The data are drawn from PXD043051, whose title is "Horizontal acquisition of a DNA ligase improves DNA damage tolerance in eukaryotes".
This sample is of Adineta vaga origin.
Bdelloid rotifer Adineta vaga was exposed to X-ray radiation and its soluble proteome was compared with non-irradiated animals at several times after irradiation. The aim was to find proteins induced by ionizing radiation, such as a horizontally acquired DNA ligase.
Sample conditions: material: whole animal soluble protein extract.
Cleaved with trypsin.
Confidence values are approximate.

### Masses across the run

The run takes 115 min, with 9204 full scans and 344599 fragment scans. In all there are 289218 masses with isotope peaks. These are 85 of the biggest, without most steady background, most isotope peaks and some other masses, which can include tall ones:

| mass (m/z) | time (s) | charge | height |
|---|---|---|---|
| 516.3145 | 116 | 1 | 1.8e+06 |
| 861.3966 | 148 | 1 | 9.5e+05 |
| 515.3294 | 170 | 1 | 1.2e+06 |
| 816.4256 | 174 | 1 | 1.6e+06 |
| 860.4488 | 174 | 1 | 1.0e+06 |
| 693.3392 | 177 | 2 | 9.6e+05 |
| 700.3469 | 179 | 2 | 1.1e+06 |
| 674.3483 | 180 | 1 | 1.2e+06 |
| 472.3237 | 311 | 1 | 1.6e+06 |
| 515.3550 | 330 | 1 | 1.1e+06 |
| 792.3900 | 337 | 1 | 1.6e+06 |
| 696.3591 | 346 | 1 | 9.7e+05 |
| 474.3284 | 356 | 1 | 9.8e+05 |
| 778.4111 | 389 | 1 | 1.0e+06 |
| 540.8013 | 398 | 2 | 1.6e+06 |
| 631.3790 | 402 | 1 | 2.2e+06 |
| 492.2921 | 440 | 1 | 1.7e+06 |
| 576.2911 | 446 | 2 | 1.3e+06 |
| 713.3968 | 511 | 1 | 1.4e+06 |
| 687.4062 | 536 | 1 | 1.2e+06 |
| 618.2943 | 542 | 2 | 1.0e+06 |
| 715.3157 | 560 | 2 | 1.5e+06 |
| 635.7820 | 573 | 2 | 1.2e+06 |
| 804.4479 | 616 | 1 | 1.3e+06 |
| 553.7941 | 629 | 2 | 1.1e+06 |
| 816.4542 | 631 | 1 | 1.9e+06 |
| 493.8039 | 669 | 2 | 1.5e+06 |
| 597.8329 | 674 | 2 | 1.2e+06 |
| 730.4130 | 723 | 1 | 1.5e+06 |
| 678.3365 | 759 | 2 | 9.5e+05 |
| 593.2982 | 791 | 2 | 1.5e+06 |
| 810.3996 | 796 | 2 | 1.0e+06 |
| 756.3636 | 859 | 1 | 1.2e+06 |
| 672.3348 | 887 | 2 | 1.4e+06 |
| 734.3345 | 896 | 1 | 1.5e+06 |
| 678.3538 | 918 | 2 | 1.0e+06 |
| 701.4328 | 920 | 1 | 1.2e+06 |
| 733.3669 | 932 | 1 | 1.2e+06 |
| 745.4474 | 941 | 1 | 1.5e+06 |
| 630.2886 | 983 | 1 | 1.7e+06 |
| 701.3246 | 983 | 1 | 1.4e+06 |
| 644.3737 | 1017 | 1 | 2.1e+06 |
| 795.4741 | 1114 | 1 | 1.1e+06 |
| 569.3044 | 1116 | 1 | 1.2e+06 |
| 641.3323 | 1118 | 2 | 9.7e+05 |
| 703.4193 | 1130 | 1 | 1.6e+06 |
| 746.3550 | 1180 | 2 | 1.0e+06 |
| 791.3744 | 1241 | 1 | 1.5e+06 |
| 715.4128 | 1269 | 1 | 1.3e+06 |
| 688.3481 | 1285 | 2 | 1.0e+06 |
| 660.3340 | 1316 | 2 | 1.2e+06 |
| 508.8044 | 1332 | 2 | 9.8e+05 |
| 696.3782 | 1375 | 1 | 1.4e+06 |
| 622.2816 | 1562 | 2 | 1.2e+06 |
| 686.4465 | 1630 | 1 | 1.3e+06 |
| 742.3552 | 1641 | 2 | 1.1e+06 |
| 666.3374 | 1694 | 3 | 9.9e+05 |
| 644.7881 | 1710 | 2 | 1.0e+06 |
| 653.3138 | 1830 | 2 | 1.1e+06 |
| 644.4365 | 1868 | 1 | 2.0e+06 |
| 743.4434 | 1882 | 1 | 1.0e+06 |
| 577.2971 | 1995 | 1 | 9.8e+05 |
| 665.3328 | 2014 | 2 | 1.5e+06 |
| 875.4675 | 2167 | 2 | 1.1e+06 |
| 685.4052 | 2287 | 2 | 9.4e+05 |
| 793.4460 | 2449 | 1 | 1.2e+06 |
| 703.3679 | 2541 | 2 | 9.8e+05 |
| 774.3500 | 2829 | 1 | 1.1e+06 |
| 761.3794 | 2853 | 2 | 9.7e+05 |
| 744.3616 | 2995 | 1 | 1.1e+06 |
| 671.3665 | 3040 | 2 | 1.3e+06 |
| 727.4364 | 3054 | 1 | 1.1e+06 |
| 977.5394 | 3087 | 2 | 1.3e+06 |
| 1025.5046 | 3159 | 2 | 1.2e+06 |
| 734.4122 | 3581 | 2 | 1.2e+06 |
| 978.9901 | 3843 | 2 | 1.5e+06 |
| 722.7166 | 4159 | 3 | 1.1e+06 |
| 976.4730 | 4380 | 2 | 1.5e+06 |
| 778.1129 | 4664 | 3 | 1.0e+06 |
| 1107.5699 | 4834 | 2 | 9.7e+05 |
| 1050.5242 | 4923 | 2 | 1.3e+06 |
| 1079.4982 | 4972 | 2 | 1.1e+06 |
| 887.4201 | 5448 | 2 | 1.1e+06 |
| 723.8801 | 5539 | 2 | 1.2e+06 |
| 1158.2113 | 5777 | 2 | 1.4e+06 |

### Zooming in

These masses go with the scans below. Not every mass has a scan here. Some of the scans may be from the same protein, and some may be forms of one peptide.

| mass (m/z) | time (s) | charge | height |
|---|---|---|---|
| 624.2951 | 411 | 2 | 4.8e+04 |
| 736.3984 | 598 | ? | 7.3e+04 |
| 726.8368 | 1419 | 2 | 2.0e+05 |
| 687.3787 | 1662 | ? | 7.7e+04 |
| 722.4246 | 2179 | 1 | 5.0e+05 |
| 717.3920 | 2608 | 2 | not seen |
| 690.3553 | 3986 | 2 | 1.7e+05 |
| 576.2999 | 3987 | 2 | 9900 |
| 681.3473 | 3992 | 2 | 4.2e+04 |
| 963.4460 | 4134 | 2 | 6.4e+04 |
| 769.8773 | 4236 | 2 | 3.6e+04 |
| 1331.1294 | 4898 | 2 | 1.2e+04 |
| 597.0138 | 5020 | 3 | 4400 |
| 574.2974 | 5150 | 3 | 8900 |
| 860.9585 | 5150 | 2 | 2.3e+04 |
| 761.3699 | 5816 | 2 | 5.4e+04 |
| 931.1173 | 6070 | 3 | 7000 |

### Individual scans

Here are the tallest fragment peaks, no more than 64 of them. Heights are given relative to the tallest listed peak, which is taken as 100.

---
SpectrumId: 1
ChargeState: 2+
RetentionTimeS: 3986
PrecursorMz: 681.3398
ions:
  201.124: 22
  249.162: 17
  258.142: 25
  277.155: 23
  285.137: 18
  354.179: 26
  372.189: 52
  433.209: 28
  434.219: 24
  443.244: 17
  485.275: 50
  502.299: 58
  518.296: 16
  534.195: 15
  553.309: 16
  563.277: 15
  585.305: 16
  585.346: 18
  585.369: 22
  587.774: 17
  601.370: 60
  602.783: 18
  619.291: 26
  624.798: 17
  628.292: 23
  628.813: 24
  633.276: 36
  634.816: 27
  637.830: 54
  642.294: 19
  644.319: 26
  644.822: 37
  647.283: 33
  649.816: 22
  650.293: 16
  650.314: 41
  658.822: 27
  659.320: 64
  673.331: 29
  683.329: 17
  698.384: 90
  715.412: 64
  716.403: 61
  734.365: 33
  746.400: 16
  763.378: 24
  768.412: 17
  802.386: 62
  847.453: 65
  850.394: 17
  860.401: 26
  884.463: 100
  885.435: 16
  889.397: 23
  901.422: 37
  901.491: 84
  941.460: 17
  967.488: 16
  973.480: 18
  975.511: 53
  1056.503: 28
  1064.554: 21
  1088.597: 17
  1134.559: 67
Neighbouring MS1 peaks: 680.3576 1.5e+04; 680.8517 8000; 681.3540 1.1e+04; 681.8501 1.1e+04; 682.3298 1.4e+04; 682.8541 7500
What each peak is:
- 502.30: y4
- 601.37: y5
- 715.41: y6
- 901.49: y7
- 1064.55: y8
- 647.28: b5
- 860.40: b7
- 973.48: b8
- 258.14: y2-NH3
- 372.19: y3-NH3
- 485.28: y4-NH3
- 698.38: y6-NH3
- 884.46: y7-NH3
- 1134.56: y9-NH3
- 619.29: a5
Rank 1: D[-18.0106]ISYWNVINQK
How sure: 0.50
Alternatives: DIS[-18.0106]YWNVINQK, probability 0.35
The site of the modification is ambiguous.
Source protein: Probable beta-glucosidase G (EDS130_LOCUS40916, A0A815R9V7, Adineta ricciae)

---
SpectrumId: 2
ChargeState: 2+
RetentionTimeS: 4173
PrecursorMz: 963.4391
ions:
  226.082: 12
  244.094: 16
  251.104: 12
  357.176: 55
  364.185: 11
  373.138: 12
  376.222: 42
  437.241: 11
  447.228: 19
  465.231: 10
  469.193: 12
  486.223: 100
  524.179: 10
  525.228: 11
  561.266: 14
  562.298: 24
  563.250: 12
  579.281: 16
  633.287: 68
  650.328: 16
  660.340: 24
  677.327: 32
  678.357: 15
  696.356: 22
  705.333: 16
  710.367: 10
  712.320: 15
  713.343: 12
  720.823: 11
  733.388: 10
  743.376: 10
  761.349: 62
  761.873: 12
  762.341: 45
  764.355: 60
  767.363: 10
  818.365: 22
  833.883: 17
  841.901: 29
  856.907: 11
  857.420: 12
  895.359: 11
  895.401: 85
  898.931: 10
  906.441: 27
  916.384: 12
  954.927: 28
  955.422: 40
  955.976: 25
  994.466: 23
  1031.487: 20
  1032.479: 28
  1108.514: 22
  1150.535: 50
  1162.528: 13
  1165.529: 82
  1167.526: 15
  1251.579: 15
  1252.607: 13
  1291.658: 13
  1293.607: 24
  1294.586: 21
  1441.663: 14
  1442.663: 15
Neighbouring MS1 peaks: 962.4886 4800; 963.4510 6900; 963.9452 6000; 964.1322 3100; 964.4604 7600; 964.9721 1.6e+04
What each peak is:
- 376.22: y4
- 562.30: y5
- 677.33: y6
- 764.36: y7
- 895.40: y8
- 994.47: y9
- 1108.51: y10
- 1165.53: y11
- 1293.61: y12
- 720.82: y13^2
- 486.22: b4
- 633.29: b5
- 761.35: b6
- 818.37: b7
- 1031.49: b9
- 1162.53: b10
- 712.32: y13-NH3^2
- 954.93: precursor-NH3^2
- 955.42: precursor-NH3^2 iso1
Rank 1: [+57.0215]-DELAFQGNVMSDWGATK
How sure: 0.60
Alternatives: D[+57.0215]ELAFQGNVMSDWGATK, probability 0.05; DE[+57.0215]LAFQGNVMSDWGATK, probability 0.05; something else, probability 0.30
The site of the modification is ambiguous.
Source protein: Probable beta-glucosidase G (EDS130_LOCUS40916, A0A815R9V7, Adineta ricciae), if the peptide is right

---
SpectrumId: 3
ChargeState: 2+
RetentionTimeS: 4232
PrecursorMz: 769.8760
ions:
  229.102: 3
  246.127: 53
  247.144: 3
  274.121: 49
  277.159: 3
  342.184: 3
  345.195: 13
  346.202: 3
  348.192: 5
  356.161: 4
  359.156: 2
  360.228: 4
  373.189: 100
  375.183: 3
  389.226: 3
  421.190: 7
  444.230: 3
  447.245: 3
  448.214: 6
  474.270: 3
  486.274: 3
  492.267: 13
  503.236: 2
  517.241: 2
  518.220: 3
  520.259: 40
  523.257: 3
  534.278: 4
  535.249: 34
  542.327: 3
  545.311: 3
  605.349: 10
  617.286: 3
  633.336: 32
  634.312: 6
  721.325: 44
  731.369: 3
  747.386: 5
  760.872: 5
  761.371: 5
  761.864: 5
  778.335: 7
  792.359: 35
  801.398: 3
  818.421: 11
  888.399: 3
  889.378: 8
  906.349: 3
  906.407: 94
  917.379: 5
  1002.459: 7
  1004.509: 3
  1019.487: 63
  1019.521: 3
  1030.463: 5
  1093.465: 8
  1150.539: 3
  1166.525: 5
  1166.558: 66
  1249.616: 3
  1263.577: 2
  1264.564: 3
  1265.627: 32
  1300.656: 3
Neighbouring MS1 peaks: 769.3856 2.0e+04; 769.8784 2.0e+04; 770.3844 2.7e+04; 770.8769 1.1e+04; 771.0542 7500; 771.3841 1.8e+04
What each peak is:
- 448.21: y4
- 535.25: y5
- 721.33: y6
- 792.36: y7
- 906.41: y8
- 1019.49: y9
- 1166.56: y10
- 1265.63: y11
- 274.12: b2
- 373.19: b3
- 520.26: b4
- 633.34: b5
- 747.39: b6
- 818.42: b7
- 1004.51: b8
- 517.24: y5-H2O
- 518.22: y5-NH3
- 888.40: y8-H2O
- 889.38: y8-NH3
- 1002.46: y9-NH3
- 801.40: b7-NH3
- 246.13: a2
- 345.20: a3
- 605.35: a5
- 760.87: precursor-H2O^2
- 247.14: int(VF)
- 360.23: int(LVF)
- 474.27: int(VFIN)
- 761.37: precursor-H2O^2 iso1
Rank 1: C[+57.0215]LVFINAWSSEGR
How sure: 0.99
Source protein: Probable beta-glucosidase G (EDS130_LOCUS40916, A0A815R9V7, Adineta ricciae)

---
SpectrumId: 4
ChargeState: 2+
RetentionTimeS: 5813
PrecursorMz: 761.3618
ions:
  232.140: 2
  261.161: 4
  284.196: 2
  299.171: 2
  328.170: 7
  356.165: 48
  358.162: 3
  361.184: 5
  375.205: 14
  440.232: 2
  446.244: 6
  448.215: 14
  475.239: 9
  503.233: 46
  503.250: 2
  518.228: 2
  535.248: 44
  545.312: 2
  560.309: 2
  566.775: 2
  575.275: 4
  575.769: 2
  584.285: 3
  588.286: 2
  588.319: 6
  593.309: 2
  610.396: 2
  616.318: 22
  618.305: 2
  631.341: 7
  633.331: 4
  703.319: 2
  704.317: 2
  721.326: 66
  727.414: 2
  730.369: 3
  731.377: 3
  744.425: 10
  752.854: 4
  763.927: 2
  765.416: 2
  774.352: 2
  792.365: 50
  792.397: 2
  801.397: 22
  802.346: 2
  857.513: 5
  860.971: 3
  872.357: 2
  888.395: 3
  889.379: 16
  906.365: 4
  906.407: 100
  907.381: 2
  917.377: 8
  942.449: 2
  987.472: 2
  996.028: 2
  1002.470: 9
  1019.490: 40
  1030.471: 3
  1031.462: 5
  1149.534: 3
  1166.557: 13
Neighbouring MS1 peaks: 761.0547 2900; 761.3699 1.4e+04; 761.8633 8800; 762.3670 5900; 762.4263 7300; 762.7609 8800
Against scan 3, the neutral mass is about 17.03 Da lighter. Shared peaks include scan 3's y4, y5, y6, y7, y8, y9 and y10. Shifted by that mass: scan 3's b3 to 356.17, b4 to 503.23, b5 to 616.32, b7 to 801.40, b8 to 987.47.
What each peak is:
- 232.14: y2
- 361.18: y3
- 448.22: y4
- 535.25: y5
- 721.33: y6
- 792.37: y7
- 906.41: y8
- 1019.49: y9
- 1166.56: y10
- 356.17: b3
- 503.23: b4
- 616.32: b5
- 801.40: b7
- 987.47: b8
- 703.32: y6-H2O
- 774.35: y7-H2O
- 888.40: y8-H2O
- 889.38: y8-NH3
- 1002.47: y9-NH3
- 1149.53: y10-NH3
- 575.28: y10-NH3^2
- 328.17: a3
- 475.24: a4
- 588.32: a5
- 752.85: precursor-NH3^2
- 261.16: int(FI)
- 299.17: int(INA)
- 375.21: int(FIN)
- 446.24: int(FINA)
Rank 1: C[+39.9949]LVFINAWSSEGR
How sure: 0.70
Alternatives: something else, probability 0.30
Source protein: Probable beta-glucosidase G (EDS130_LOCUS40916, A0A815R9V7, Adineta ricciae), if the peptide is right

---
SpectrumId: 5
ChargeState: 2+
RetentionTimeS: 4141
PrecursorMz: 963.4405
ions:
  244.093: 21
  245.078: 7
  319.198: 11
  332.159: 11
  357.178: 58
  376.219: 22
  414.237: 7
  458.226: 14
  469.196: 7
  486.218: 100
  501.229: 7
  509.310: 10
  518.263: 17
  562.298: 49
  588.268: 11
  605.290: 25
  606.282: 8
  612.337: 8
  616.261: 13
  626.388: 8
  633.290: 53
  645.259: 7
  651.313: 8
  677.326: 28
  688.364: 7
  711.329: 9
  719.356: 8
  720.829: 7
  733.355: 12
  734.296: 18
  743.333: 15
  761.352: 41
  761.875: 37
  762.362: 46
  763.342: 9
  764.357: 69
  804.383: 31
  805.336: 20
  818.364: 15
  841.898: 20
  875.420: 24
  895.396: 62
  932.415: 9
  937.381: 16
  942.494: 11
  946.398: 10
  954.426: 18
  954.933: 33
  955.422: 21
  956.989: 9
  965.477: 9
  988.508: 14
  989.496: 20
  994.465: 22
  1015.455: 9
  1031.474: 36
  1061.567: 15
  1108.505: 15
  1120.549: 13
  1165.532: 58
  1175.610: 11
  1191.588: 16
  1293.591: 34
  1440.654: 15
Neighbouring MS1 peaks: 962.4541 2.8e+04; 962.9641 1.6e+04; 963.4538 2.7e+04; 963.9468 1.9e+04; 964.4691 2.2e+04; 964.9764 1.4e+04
What each peak is:
- 319.20: y3
- 376.22: y4
- 562.30: y5
- 677.33: y6
- 764.36: y7
- 895.40: y8
- 994.47: y9
- 1108.51: y10
- 1165.53: y11
- 1293.59: y12
- 1440.65: y13
- 720.83: y13^2
- 486.22: b4
- 633.29: b5
- 761.35: b6
- 818.36: b7
- 932.42: b8
- 1031.47: b9
- 804.38: y15-NH3^2
- 743.33: b6-H2O
- 458.23: a4
- 605.29: a5
- 733.36: a6
- 954.43: precursor-H2O^2
- 954.93: precursor-NH3^2
Rank 1: [+57.0215]-DELAFQGNVMSDWGATK
How sure: 0.35
Alternatives: D[+57.0215]ELAFQGNVMSDWGATK, probability 0.10; DE[+57.0215]LAFQGNVMSDWGATK, probability 0.10; something else, probability 0.45
The site of the modification is ambiguous.
Source protein: Probable beta-glucosidase G (EDS130_LOCUS40916, A0A815R9V7, Adineta ricciae), if the peptide is right

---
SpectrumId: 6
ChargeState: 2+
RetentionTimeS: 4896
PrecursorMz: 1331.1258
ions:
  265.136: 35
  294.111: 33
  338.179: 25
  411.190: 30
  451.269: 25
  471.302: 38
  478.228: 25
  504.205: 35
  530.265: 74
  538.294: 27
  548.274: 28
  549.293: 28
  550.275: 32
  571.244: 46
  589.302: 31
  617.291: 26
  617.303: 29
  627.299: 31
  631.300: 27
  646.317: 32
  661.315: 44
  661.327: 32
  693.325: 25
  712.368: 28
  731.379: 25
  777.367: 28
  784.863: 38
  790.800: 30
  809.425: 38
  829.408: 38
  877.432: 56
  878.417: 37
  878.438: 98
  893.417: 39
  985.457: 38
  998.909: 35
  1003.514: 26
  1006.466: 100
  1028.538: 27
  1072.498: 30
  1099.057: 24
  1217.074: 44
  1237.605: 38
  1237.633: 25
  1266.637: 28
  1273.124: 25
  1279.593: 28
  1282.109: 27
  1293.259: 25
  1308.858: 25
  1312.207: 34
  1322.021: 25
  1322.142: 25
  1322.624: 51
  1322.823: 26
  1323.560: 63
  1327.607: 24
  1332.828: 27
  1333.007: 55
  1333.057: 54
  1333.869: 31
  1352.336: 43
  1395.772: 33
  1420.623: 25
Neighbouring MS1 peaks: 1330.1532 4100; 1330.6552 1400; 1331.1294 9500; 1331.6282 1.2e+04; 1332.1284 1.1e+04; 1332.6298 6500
What each peak is: no assignments
Rank 1: no peptide assigned

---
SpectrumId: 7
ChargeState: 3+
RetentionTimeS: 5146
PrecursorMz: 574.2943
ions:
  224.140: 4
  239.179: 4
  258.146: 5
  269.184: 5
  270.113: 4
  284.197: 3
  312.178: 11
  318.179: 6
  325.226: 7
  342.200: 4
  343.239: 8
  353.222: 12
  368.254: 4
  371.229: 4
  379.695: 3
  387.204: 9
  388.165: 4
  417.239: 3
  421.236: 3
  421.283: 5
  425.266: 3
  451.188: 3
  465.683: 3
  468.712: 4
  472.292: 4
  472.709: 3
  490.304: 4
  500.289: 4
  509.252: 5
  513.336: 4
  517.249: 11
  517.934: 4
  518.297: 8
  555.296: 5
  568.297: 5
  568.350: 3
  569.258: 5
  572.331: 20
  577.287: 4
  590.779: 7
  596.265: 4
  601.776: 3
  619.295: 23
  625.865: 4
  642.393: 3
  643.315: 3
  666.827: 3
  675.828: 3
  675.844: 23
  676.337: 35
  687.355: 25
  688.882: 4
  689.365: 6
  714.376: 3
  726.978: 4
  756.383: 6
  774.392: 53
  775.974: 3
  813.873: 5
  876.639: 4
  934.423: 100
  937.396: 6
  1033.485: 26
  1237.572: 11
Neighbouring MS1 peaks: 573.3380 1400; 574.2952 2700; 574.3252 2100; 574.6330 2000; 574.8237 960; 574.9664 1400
What each peak is:
- 312.18: y2
- 425.27: y3
- 572.33: y4
- 687.36: y5
- 774.39: y6
- 934.42: y7
- 1033.49: y8
- 517.25: y8^2
- 590.78: y9^2
- 1237.57: y10
- 619.30: y10^2
- 675.83: y11^2
- 258.15: b3
- 371.23: b4
- 555.30: y4-NH3
- 756.38: y6-H2O
- 666.83: y11-H2O^2
- 353.22: b4-H2O
- 568.30: precursor-H2O^3
- 284.20: int(ILG)
- 318.18: int(LGF)
Rank 1: GLSILGFVC[+57.0215]SDFIHR
How sure: 0.90
Source protein: NADP-dependent oxidoreductase (KXQ929_LOCUS50164, A0A820NBV0, Adineta steineri)

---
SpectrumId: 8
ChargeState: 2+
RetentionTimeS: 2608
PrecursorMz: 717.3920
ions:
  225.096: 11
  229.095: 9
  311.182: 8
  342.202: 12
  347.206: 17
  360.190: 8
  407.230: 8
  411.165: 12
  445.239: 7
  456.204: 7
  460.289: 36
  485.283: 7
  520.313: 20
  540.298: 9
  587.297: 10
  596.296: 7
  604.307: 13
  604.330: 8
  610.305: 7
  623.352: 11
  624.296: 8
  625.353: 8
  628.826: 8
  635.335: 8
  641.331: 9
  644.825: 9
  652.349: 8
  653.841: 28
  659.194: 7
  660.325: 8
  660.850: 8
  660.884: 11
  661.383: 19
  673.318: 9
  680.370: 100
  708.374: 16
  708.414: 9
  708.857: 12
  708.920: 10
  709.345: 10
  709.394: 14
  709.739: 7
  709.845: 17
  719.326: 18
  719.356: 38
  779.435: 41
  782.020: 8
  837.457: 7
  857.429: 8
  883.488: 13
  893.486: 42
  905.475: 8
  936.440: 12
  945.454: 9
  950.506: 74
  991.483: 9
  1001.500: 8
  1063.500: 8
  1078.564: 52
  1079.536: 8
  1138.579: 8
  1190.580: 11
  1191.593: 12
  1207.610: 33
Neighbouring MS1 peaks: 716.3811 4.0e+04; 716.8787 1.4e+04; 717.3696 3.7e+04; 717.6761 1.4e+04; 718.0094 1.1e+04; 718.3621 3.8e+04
What each peak is:
- 347.21: y3
- 460.29: y4
- 623.35: y5
- 680.37: y6
- 779.44: y7
- 893.49: y8
- 950.51: y9
- 1078.56: y10
- 1207.61: y11
- 604.31: y11^2
- 660.85: y12^2
- 1190.58: y11-NH3
- 1191.59: y11-NH3 iso1
Rank 1: IIEQGNVGYLATR
How sure: 0.99
Source protein: MAM domain-containing protein (BJG266_LOCUS36146, A0A815J7Y8, Adineta steineri)

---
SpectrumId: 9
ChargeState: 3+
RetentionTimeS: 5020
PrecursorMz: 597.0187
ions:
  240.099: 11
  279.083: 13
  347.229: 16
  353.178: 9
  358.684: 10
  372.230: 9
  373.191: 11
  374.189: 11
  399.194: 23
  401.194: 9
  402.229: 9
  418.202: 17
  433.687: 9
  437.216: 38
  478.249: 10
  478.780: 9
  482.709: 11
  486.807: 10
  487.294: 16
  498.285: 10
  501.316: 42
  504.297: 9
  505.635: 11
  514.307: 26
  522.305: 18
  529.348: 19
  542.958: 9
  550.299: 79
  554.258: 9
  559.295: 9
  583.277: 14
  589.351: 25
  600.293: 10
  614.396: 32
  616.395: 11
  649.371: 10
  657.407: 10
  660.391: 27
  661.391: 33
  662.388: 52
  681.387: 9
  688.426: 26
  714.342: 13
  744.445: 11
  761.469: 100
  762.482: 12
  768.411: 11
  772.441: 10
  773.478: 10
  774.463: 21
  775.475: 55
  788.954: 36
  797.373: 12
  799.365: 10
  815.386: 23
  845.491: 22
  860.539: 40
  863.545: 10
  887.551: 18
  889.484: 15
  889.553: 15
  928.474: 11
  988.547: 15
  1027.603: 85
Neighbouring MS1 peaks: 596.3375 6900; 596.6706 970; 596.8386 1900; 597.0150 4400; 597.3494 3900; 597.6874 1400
What each peak is: no assignments
Rank 1: unknown

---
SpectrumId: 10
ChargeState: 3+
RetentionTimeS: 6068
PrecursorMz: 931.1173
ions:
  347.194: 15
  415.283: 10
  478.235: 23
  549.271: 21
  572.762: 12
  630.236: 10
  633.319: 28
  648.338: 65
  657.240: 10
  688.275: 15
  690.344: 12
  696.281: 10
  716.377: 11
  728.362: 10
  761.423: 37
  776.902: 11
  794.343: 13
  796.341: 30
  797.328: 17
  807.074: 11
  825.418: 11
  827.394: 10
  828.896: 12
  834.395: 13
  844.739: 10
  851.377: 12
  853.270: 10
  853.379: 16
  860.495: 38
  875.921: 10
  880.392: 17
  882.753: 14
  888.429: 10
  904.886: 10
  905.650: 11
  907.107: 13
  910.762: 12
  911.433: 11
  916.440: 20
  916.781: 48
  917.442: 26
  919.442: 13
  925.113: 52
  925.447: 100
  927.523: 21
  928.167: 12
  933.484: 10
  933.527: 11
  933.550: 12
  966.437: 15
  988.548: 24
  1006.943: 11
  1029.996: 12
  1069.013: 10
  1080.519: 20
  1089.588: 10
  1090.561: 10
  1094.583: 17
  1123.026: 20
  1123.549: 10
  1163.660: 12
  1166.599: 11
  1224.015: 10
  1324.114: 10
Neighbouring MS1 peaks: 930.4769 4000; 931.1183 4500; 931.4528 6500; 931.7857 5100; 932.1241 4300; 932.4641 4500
What each peak is: no assignments
Rank 1: no reliable match

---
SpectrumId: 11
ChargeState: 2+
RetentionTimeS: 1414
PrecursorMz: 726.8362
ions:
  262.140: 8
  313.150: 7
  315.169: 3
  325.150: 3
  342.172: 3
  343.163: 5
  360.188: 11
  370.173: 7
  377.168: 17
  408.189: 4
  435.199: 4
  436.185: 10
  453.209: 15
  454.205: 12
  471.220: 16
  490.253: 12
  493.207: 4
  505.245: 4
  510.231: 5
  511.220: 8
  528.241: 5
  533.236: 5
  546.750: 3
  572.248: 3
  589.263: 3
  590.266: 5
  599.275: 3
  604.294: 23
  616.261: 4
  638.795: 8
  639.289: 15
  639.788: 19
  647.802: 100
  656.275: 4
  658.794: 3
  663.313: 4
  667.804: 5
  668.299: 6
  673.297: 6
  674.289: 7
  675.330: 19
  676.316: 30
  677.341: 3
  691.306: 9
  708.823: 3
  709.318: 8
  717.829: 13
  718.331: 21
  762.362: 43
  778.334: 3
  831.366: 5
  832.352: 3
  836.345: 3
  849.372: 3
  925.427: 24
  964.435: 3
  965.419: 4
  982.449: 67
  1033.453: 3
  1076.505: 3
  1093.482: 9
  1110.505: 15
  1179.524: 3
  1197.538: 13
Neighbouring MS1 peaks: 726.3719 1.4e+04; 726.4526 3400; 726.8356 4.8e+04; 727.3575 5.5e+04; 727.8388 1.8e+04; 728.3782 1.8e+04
What each peak is:
- 262.14: y2
- 377.17: y3
- 490.25: y4
- 604.29: y5
- 675.33: y6
- 762.36: y7
- 925.43: y8
- 982.45: y9
- 1110.51: y10
- 1197.54: y11
- 599.28: y11^2
- 647.80: y12^2
- 676.32: y13^2
- 343.16: b4
- 471.22: b5
- 528.24: b6
- 691.31: b7
- 778.33: b8
- 849.37: b9
- 1076.51: b11
- 454.21: y8-H2O^2
- 964.44: y9-H2O
- 965.42: y9-NH3
- 1093.48: y10-NH3
- 546.75: y10-H2O^2
- 1179.52: y11-H2O
- 590.27: y11-H2O^2
- 638.80: y12-H2O^2
- 639.29: y12-NH3^2
- 667.80: y13-NH3^2
- 325.15: b4-H2O
- 453.21: b5-H2O
- 510.23: b6-H2O
- 511.22: b6-NH3
- 673.30: b7-H2O
- 674.29: b7-NH3
- 831.37: b9-H2O
- 832.35: b9-NH3
- 315.17: a4
- 663.31: a7
- 717.83: precursor-H2O^2
- 718.33: precursor-NH3^2
- 313.15: int(PSQ)
- 370.17: int(GPSQ)
- 436.19: int(SQGY)
- 533.24: int(PSQGY)
- 639.79: y12-NH3^2 iso1
Rank 1: TGPSQGYSANLDDK
How sure: 0.99
Source protein: Probable beta-glucosidase G (EDS130_LOCUS40916, A0A815R9V7, Adineta ricciae)

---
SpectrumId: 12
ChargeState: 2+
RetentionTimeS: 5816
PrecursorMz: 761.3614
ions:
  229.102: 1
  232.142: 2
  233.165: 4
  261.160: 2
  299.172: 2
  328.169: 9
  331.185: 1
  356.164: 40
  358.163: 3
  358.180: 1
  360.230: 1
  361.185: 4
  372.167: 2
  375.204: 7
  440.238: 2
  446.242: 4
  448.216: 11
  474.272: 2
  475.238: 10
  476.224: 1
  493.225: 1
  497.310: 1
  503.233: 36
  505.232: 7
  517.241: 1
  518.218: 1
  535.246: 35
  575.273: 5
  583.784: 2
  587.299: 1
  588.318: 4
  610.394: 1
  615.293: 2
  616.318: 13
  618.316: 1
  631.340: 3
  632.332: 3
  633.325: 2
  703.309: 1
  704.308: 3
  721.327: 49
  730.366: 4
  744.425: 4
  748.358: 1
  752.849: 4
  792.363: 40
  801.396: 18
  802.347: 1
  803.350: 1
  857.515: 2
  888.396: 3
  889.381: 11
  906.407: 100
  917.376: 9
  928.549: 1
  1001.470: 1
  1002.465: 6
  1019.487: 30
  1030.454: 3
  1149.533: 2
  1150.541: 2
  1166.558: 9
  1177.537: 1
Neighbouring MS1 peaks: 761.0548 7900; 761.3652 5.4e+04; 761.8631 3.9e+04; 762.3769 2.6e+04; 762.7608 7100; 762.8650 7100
Compared with scan 3, the neutral mass is about 17.03 Da lighter. The peaks in common include that scan's y4, y5, y6, y7, y8, y9 and y10. Moved by the same mass: that scan's b3 to 356.16, b4 to 503.23, b5 to 616.32, b6 to 730.37, b7 to 801.40.
What each peak is:
- 232.14: y2
- 361.19: y3
- 448.22: y4
- 535.25: y5
- 721.33: y6
- 792.36: y7
- 906.41: y8
- 1019.49: y9
- 1166.56: y10
- 583.78: y10^2
- 633.33: y11^2
- 356.16: b3
- 503.23: b4
- 616.32: b5
- 730.37: b6
- 801.40: b7
- 517.24: y5-H2O
- 518.22: y5-NH3
- 703.31: y6-H2O
- 704.31: y6-NH3
- 888.40: y8-H2O
- 889.38: y8-NH3
- 1001.47: y9-H2O
- 1002.47: y9-NH3
- 1149.53: y10-NH3
- 575.27: y10-NH3^2
- 229.10: a2
- 328.17: a3
- 475.24: a4
- 588.32: a5
- 752.85: precursor-NH3^2
- 233.17: int(FI-CO)
- 261.16: int(FI)
- 299.17: int(INA)
- 360.23: int(LVF)
- 372.17: int(NAW)
- 375.20: int(FIN)
- 446.24: int(FINA)
- 474.27: int(VFIN)
- 1150.54: y10-NH3 iso1
Rank 1: C[+39.9949]LVFINAWSSEGR
How sure: 0.70
Alternatives: something else, probability 0.30
Source protein: Probable beta-glucosidase G (EDS130_LOCUS40916, A0A815R9V7, Adineta ricciae), if the peptide is right

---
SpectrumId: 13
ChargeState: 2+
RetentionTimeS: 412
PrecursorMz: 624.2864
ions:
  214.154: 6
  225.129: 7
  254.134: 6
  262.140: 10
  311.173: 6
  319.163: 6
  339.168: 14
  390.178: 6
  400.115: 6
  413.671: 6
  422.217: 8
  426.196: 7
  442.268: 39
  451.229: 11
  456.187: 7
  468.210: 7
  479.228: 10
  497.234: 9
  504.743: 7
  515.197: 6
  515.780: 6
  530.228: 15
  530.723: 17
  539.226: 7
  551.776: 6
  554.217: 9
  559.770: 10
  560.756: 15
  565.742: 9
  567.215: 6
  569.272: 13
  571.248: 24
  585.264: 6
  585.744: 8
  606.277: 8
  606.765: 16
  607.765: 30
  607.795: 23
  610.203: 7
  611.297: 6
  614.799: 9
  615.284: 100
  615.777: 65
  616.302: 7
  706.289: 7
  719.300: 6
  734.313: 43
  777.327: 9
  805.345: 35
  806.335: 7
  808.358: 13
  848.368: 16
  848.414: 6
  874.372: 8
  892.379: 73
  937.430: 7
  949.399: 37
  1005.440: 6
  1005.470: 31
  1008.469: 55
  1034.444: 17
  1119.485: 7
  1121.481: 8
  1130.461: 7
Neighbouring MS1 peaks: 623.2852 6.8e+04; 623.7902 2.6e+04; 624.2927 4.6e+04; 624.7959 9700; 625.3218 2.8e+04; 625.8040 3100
What each peak is:
- 262.14: y2
- 319.16: y3
- 571.25: y5
- 734.31: y6
- 805.35: y7
- 892.38: y8
- 1005.47: y9
- 1119.49: y10
- 554.22: y5-NH3
- 874.37: y8-H2O
- 339.17: b3-NH3
- 426.20: b4-NH3
- 497.23: b5-NH3
- 615.28: precursor-H2O^2
- 615.78: precursor-NH3^2
Rank 1: QNLSAYHDGDK
How sure: 0.99
Source protein: Probable beta-glucosidase G (EDS130_LOCUS40916, A0A815R9V7, Adineta ricciae)

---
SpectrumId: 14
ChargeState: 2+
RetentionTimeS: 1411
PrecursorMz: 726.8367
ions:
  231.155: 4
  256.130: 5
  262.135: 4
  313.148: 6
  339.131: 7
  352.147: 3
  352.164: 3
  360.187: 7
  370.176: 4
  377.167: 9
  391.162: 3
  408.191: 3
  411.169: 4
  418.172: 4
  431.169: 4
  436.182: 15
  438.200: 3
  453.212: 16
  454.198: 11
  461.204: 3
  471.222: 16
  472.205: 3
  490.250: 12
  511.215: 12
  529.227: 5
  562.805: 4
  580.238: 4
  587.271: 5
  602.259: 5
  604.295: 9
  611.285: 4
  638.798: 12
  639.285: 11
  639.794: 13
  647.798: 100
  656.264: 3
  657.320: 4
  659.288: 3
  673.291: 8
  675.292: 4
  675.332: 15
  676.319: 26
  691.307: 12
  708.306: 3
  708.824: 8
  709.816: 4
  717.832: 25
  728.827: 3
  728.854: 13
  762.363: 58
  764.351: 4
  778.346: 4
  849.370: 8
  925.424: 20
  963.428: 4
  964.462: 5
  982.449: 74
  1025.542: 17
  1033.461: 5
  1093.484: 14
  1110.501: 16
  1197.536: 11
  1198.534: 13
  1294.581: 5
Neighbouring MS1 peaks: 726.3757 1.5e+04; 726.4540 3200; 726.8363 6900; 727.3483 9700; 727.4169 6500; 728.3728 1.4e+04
Same precursor as scan 11 and at about the same time. Recurring here: scan 11's y6, y7, y8, y9, y10, y11, y12^2 and y13^2.
What each peak is:
- 262.14: y2
- 377.17: y3
- 490.25: y4
- 604.30: y5
- 675.33: y6
- 762.36: y7
- 925.42: y8
- 982.45: y9
- 1110.50: y10
- 1197.54: y11
- 1294.58: y12
- 647.80: y12^2
- 676.32: y13^2
- 256.13: b3
- 471.22: b5
- 691.31: b7
- 778.35: b8
- 849.37: b9
- 963.43: b10
- 587.27: y5-NH3
- 657.32: y6-H2O
- 1093.48: y10-NH3
- 638.80: y12-H2O^2
- 639.29: y12-NH3^2
- 453.21: b5-H2O
- 454.20: b5-NH3
- 511.22: b6-NH3
- 673.29: b7-H2O
- 717.83: precursor-H2O^2
- 436.18: int(SQGY)
- 1198.53: y11 iso1
Rank 1: TGPSQGYSANLDDK
How sure: 0.99
Source protein: Probable beta-glucosidase G (EDS130_LOCUS40916, A0A815R9V7, Adineta ricciae)

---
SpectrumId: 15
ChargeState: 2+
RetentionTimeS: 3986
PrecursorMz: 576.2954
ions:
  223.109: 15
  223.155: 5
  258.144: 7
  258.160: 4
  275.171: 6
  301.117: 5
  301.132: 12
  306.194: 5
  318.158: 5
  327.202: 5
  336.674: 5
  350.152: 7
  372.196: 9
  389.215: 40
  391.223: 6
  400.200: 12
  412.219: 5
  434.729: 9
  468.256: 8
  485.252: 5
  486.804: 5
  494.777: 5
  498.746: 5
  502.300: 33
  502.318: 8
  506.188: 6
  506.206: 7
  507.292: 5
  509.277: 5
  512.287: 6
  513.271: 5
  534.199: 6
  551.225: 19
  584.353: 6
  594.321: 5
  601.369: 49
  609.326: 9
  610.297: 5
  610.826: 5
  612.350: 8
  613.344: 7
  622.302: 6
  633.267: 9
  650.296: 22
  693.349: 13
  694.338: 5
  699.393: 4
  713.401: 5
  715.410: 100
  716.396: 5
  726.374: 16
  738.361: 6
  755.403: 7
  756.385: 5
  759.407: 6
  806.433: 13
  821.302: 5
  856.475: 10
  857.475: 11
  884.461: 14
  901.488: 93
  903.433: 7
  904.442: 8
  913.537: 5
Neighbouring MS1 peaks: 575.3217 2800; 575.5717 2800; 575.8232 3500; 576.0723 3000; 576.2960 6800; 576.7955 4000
What each peak is:
- 275.17: y2
- 389.22: y3
- 502.30: y4
- 601.37: y5
- 715.41: y6
- 901.49: y7
- 551.23: b4
- 650.30: b5
- 258.14: y2-NH3
- 884.46: y7-NH3
- 534.20: b4-NH3
- 633.27: b5-NH3
- 223.11: a2
- 622.30: a5
- 301.13: int(WN)
- 327.20: int(NVI)
- 350.15: int(YW)
- 400.20: int(WNV)
Rank 1: SYWNVINQK
How sure: 0.99
Source protein: Probable beta-glucosidase G (EDS130_LOCUS40916, A0A815R9V7, Adineta ricciae)

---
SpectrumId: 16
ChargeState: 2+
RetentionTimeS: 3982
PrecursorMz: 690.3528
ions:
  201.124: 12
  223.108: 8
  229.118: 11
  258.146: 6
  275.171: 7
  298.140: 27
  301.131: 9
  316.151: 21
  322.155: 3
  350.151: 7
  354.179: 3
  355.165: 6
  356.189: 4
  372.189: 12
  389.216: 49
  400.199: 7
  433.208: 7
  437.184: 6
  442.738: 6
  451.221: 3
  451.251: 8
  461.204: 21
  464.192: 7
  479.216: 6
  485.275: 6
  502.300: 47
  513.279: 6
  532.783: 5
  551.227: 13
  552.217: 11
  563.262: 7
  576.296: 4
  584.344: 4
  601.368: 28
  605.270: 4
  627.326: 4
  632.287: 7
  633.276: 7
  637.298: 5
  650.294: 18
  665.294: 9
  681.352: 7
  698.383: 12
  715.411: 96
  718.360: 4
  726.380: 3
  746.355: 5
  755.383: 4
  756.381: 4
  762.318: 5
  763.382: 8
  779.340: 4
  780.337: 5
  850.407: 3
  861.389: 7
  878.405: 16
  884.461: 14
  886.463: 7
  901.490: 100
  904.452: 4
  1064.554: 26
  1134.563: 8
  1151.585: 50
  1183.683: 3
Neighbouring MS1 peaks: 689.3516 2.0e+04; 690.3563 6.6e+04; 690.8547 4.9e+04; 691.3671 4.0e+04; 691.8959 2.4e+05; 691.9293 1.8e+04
Against scan 15, the neutral mass is about 228.11 Da heavier. The two peak together, so the shorter may have broken off the longer in the ion source. Shared peaks include scan 15's y2, y3, y4, y5, y6 and y7. Moved by the same mass: scan 15's b4 to 779.34 (b6 here), b5 to 878.41 (b7 here).
What each peak is:
- 275.17: y2
- 389.22: y3
- 502.30: y4
- 601.37: y5
- 715.41: y6
- 901.49: y7
- 451.25: y7^2
- 1064.55: y8
- 532.78: y8^2
- 1151.59: y9
- 576.30: y9^2
- 229.12: b2
- 316.15: b3
- 479.22: b4
- 665.29: b5
- 779.34: b6
- 878.41: b7
- 258.15: y2-NH3
- 372.19: y3-NH3
- 485.28: y4-NH3
- 584.34: y5-NH3
- 698.38: y6-NH3
- 884.46: y7-NH3
- 442.74: y7-NH3^2
- 1134.56: y9-NH3
- 298.14: b3-H2O
- 461.20: b4-H2O
- 762.32: b6-NH3
- 201.12: a2
- 451.22: a4
- 637.30: a5
- 850.41: a7
- 681.35: precursor-H2O^2
- 301.13: int(WN)
- 322.16: int(YW-CO)
- 350.15: int(YW)
- 400.20: int(WNV)
- 437.18: int(SYW)
- 464.19: int(YWN)
- 513.28: int(WNVI)
- 551.23: int(SYWN)
- 563.26: int(YWNV)
Rank 1: DISYWNVINQK
How sure: 0.99
Source protein: Probable beta-glucosidase G (EDS130_LOCUS40916, A0A815R9V7, Adineta ricciae)

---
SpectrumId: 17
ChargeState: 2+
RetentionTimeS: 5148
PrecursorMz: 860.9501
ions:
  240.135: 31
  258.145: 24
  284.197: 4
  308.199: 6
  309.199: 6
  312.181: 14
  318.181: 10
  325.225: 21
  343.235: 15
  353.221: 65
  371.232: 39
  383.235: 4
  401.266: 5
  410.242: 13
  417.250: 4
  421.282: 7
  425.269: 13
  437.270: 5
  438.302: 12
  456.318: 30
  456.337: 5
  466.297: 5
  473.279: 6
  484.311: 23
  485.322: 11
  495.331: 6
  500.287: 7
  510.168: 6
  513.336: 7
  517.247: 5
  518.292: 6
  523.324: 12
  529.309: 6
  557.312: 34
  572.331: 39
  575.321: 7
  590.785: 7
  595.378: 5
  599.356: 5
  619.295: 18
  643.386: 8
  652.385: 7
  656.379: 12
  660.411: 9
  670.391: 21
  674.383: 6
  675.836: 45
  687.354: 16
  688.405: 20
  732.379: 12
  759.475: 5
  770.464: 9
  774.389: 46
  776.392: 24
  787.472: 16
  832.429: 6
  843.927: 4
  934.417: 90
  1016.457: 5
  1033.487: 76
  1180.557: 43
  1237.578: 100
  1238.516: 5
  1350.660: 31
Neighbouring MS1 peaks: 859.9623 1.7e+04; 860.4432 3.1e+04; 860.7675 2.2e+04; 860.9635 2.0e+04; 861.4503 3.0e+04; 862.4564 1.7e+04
The same neutral mass as scan 7, in a different charge state and at about the same time. The peaks in common include that scan's y6, y7, y8, y8^2, y9^2, y10, y10^2 and y11^2.
What each peak is:
- 312.18: y2
- 425.27: y3
- 572.33: y4
- 687.35: y5
- 774.39: y6
- 934.42: y7
- 1033.49: y8
- 517.25: y8^2
- 1180.56: y9
- 590.79: y9^2
- 1237.58: y10
- 619.30: y10^2
- 1350.66: y11
- 675.84: y11^2
- 732.38: y12^2
- 832.43: y14^2
- 258.15: b3
- 371.23: b4
- 484.31: b5
- 688.41: b7
- 787.47: b8
- 1016.46: y8-NH3
- 240.14: b3-H2O
- 353.22: b4-H2O
- 466.30: b5-H2O
- 523.32: b6-H2O
- 670.39: b7-H2O
- 343.24: a4
- 456.32: a5
- 660.41: a7
- 759.48: a8
- 284.20: int(ILG)
- 318.18: int(LGF)
- 417.25: int(LGFV)
- 510.17: int(C[+57.0215]SDF)
Rank 1: GLSILGFVC[+57.0215]SDFIHR
How sure: 0.99
Source protein: NADP-dependent oxidoreductase (KXQ929_LOCUS50164, A0A820NBV0, Adineta steineri)

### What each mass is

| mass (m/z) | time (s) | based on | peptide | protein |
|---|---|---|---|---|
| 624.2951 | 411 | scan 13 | QNLSAYHDGDK | Probable beta-glucosidase G (A0A815R9V7) |
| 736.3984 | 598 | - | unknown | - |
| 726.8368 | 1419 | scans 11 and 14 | TGPSQGYSANLDDK | Probable beta-glucosidase G (A0A815R9V7) |
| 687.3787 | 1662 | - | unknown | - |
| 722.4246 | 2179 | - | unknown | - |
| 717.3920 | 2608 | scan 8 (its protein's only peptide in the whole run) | IIEQGNVGYLATR | MAM domain-containing protein (A0A815J7Y8) (rests on one peptide) |
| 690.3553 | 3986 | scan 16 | DISYWNVINQK | Probable beta-glucosidase G (A0A815R9V7) |
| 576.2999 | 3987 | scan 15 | SYWNVINQK | Probable beta-glucosidase G (A0A815R9V7) |
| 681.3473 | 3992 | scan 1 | D[-18.0106]ISYWNVINQK (site uncertain) | Probable beta-glucosidase G (A0A815R9V7) |
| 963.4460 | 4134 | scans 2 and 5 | [+57.0215]-DELAFQGNVMSDWGATK (uncertain) | Probable beta-glucosidase G (A0A815R9V7), if the peptide is right |
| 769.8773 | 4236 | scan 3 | C[+57.0215]LVFINAWSSEGR | Probable beta-glucosidase G (A0A815R9V7) |
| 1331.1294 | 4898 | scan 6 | unknown | - |
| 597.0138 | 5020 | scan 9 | unknown | - |
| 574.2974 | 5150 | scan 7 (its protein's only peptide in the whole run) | GLSILGFVC[+57.0215]SDFIHR | NADP-dependent oxidoreductase (A0A820NBV0) (rests on one peptide) |
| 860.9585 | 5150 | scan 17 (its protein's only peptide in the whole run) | GLSILGFVC[+57.0215]SDFIHR | NADP-dependent oxidoreductase (A0A820NBV0) (rests on one peptide) |
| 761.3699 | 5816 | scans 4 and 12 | C[+39.9949]LVFINAWSSEGR (uncertain) | Probable beta-glucosidase G (A0A815R9V7), if the peptide is right |
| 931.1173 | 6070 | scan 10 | unknown | - |

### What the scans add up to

- Scans 1, 3, 11, 13, 14, 15 and 16: 5 peptides of Probable beta-glucosidase G (EDS130_LOCUS40916, A0A815R9V7, Adineta ricciae). These scans cover residues 202-215, 465-477, 480-490 and 710-720 of its 749 residues. Scans 2, 4, 5 and 12 may belong here too.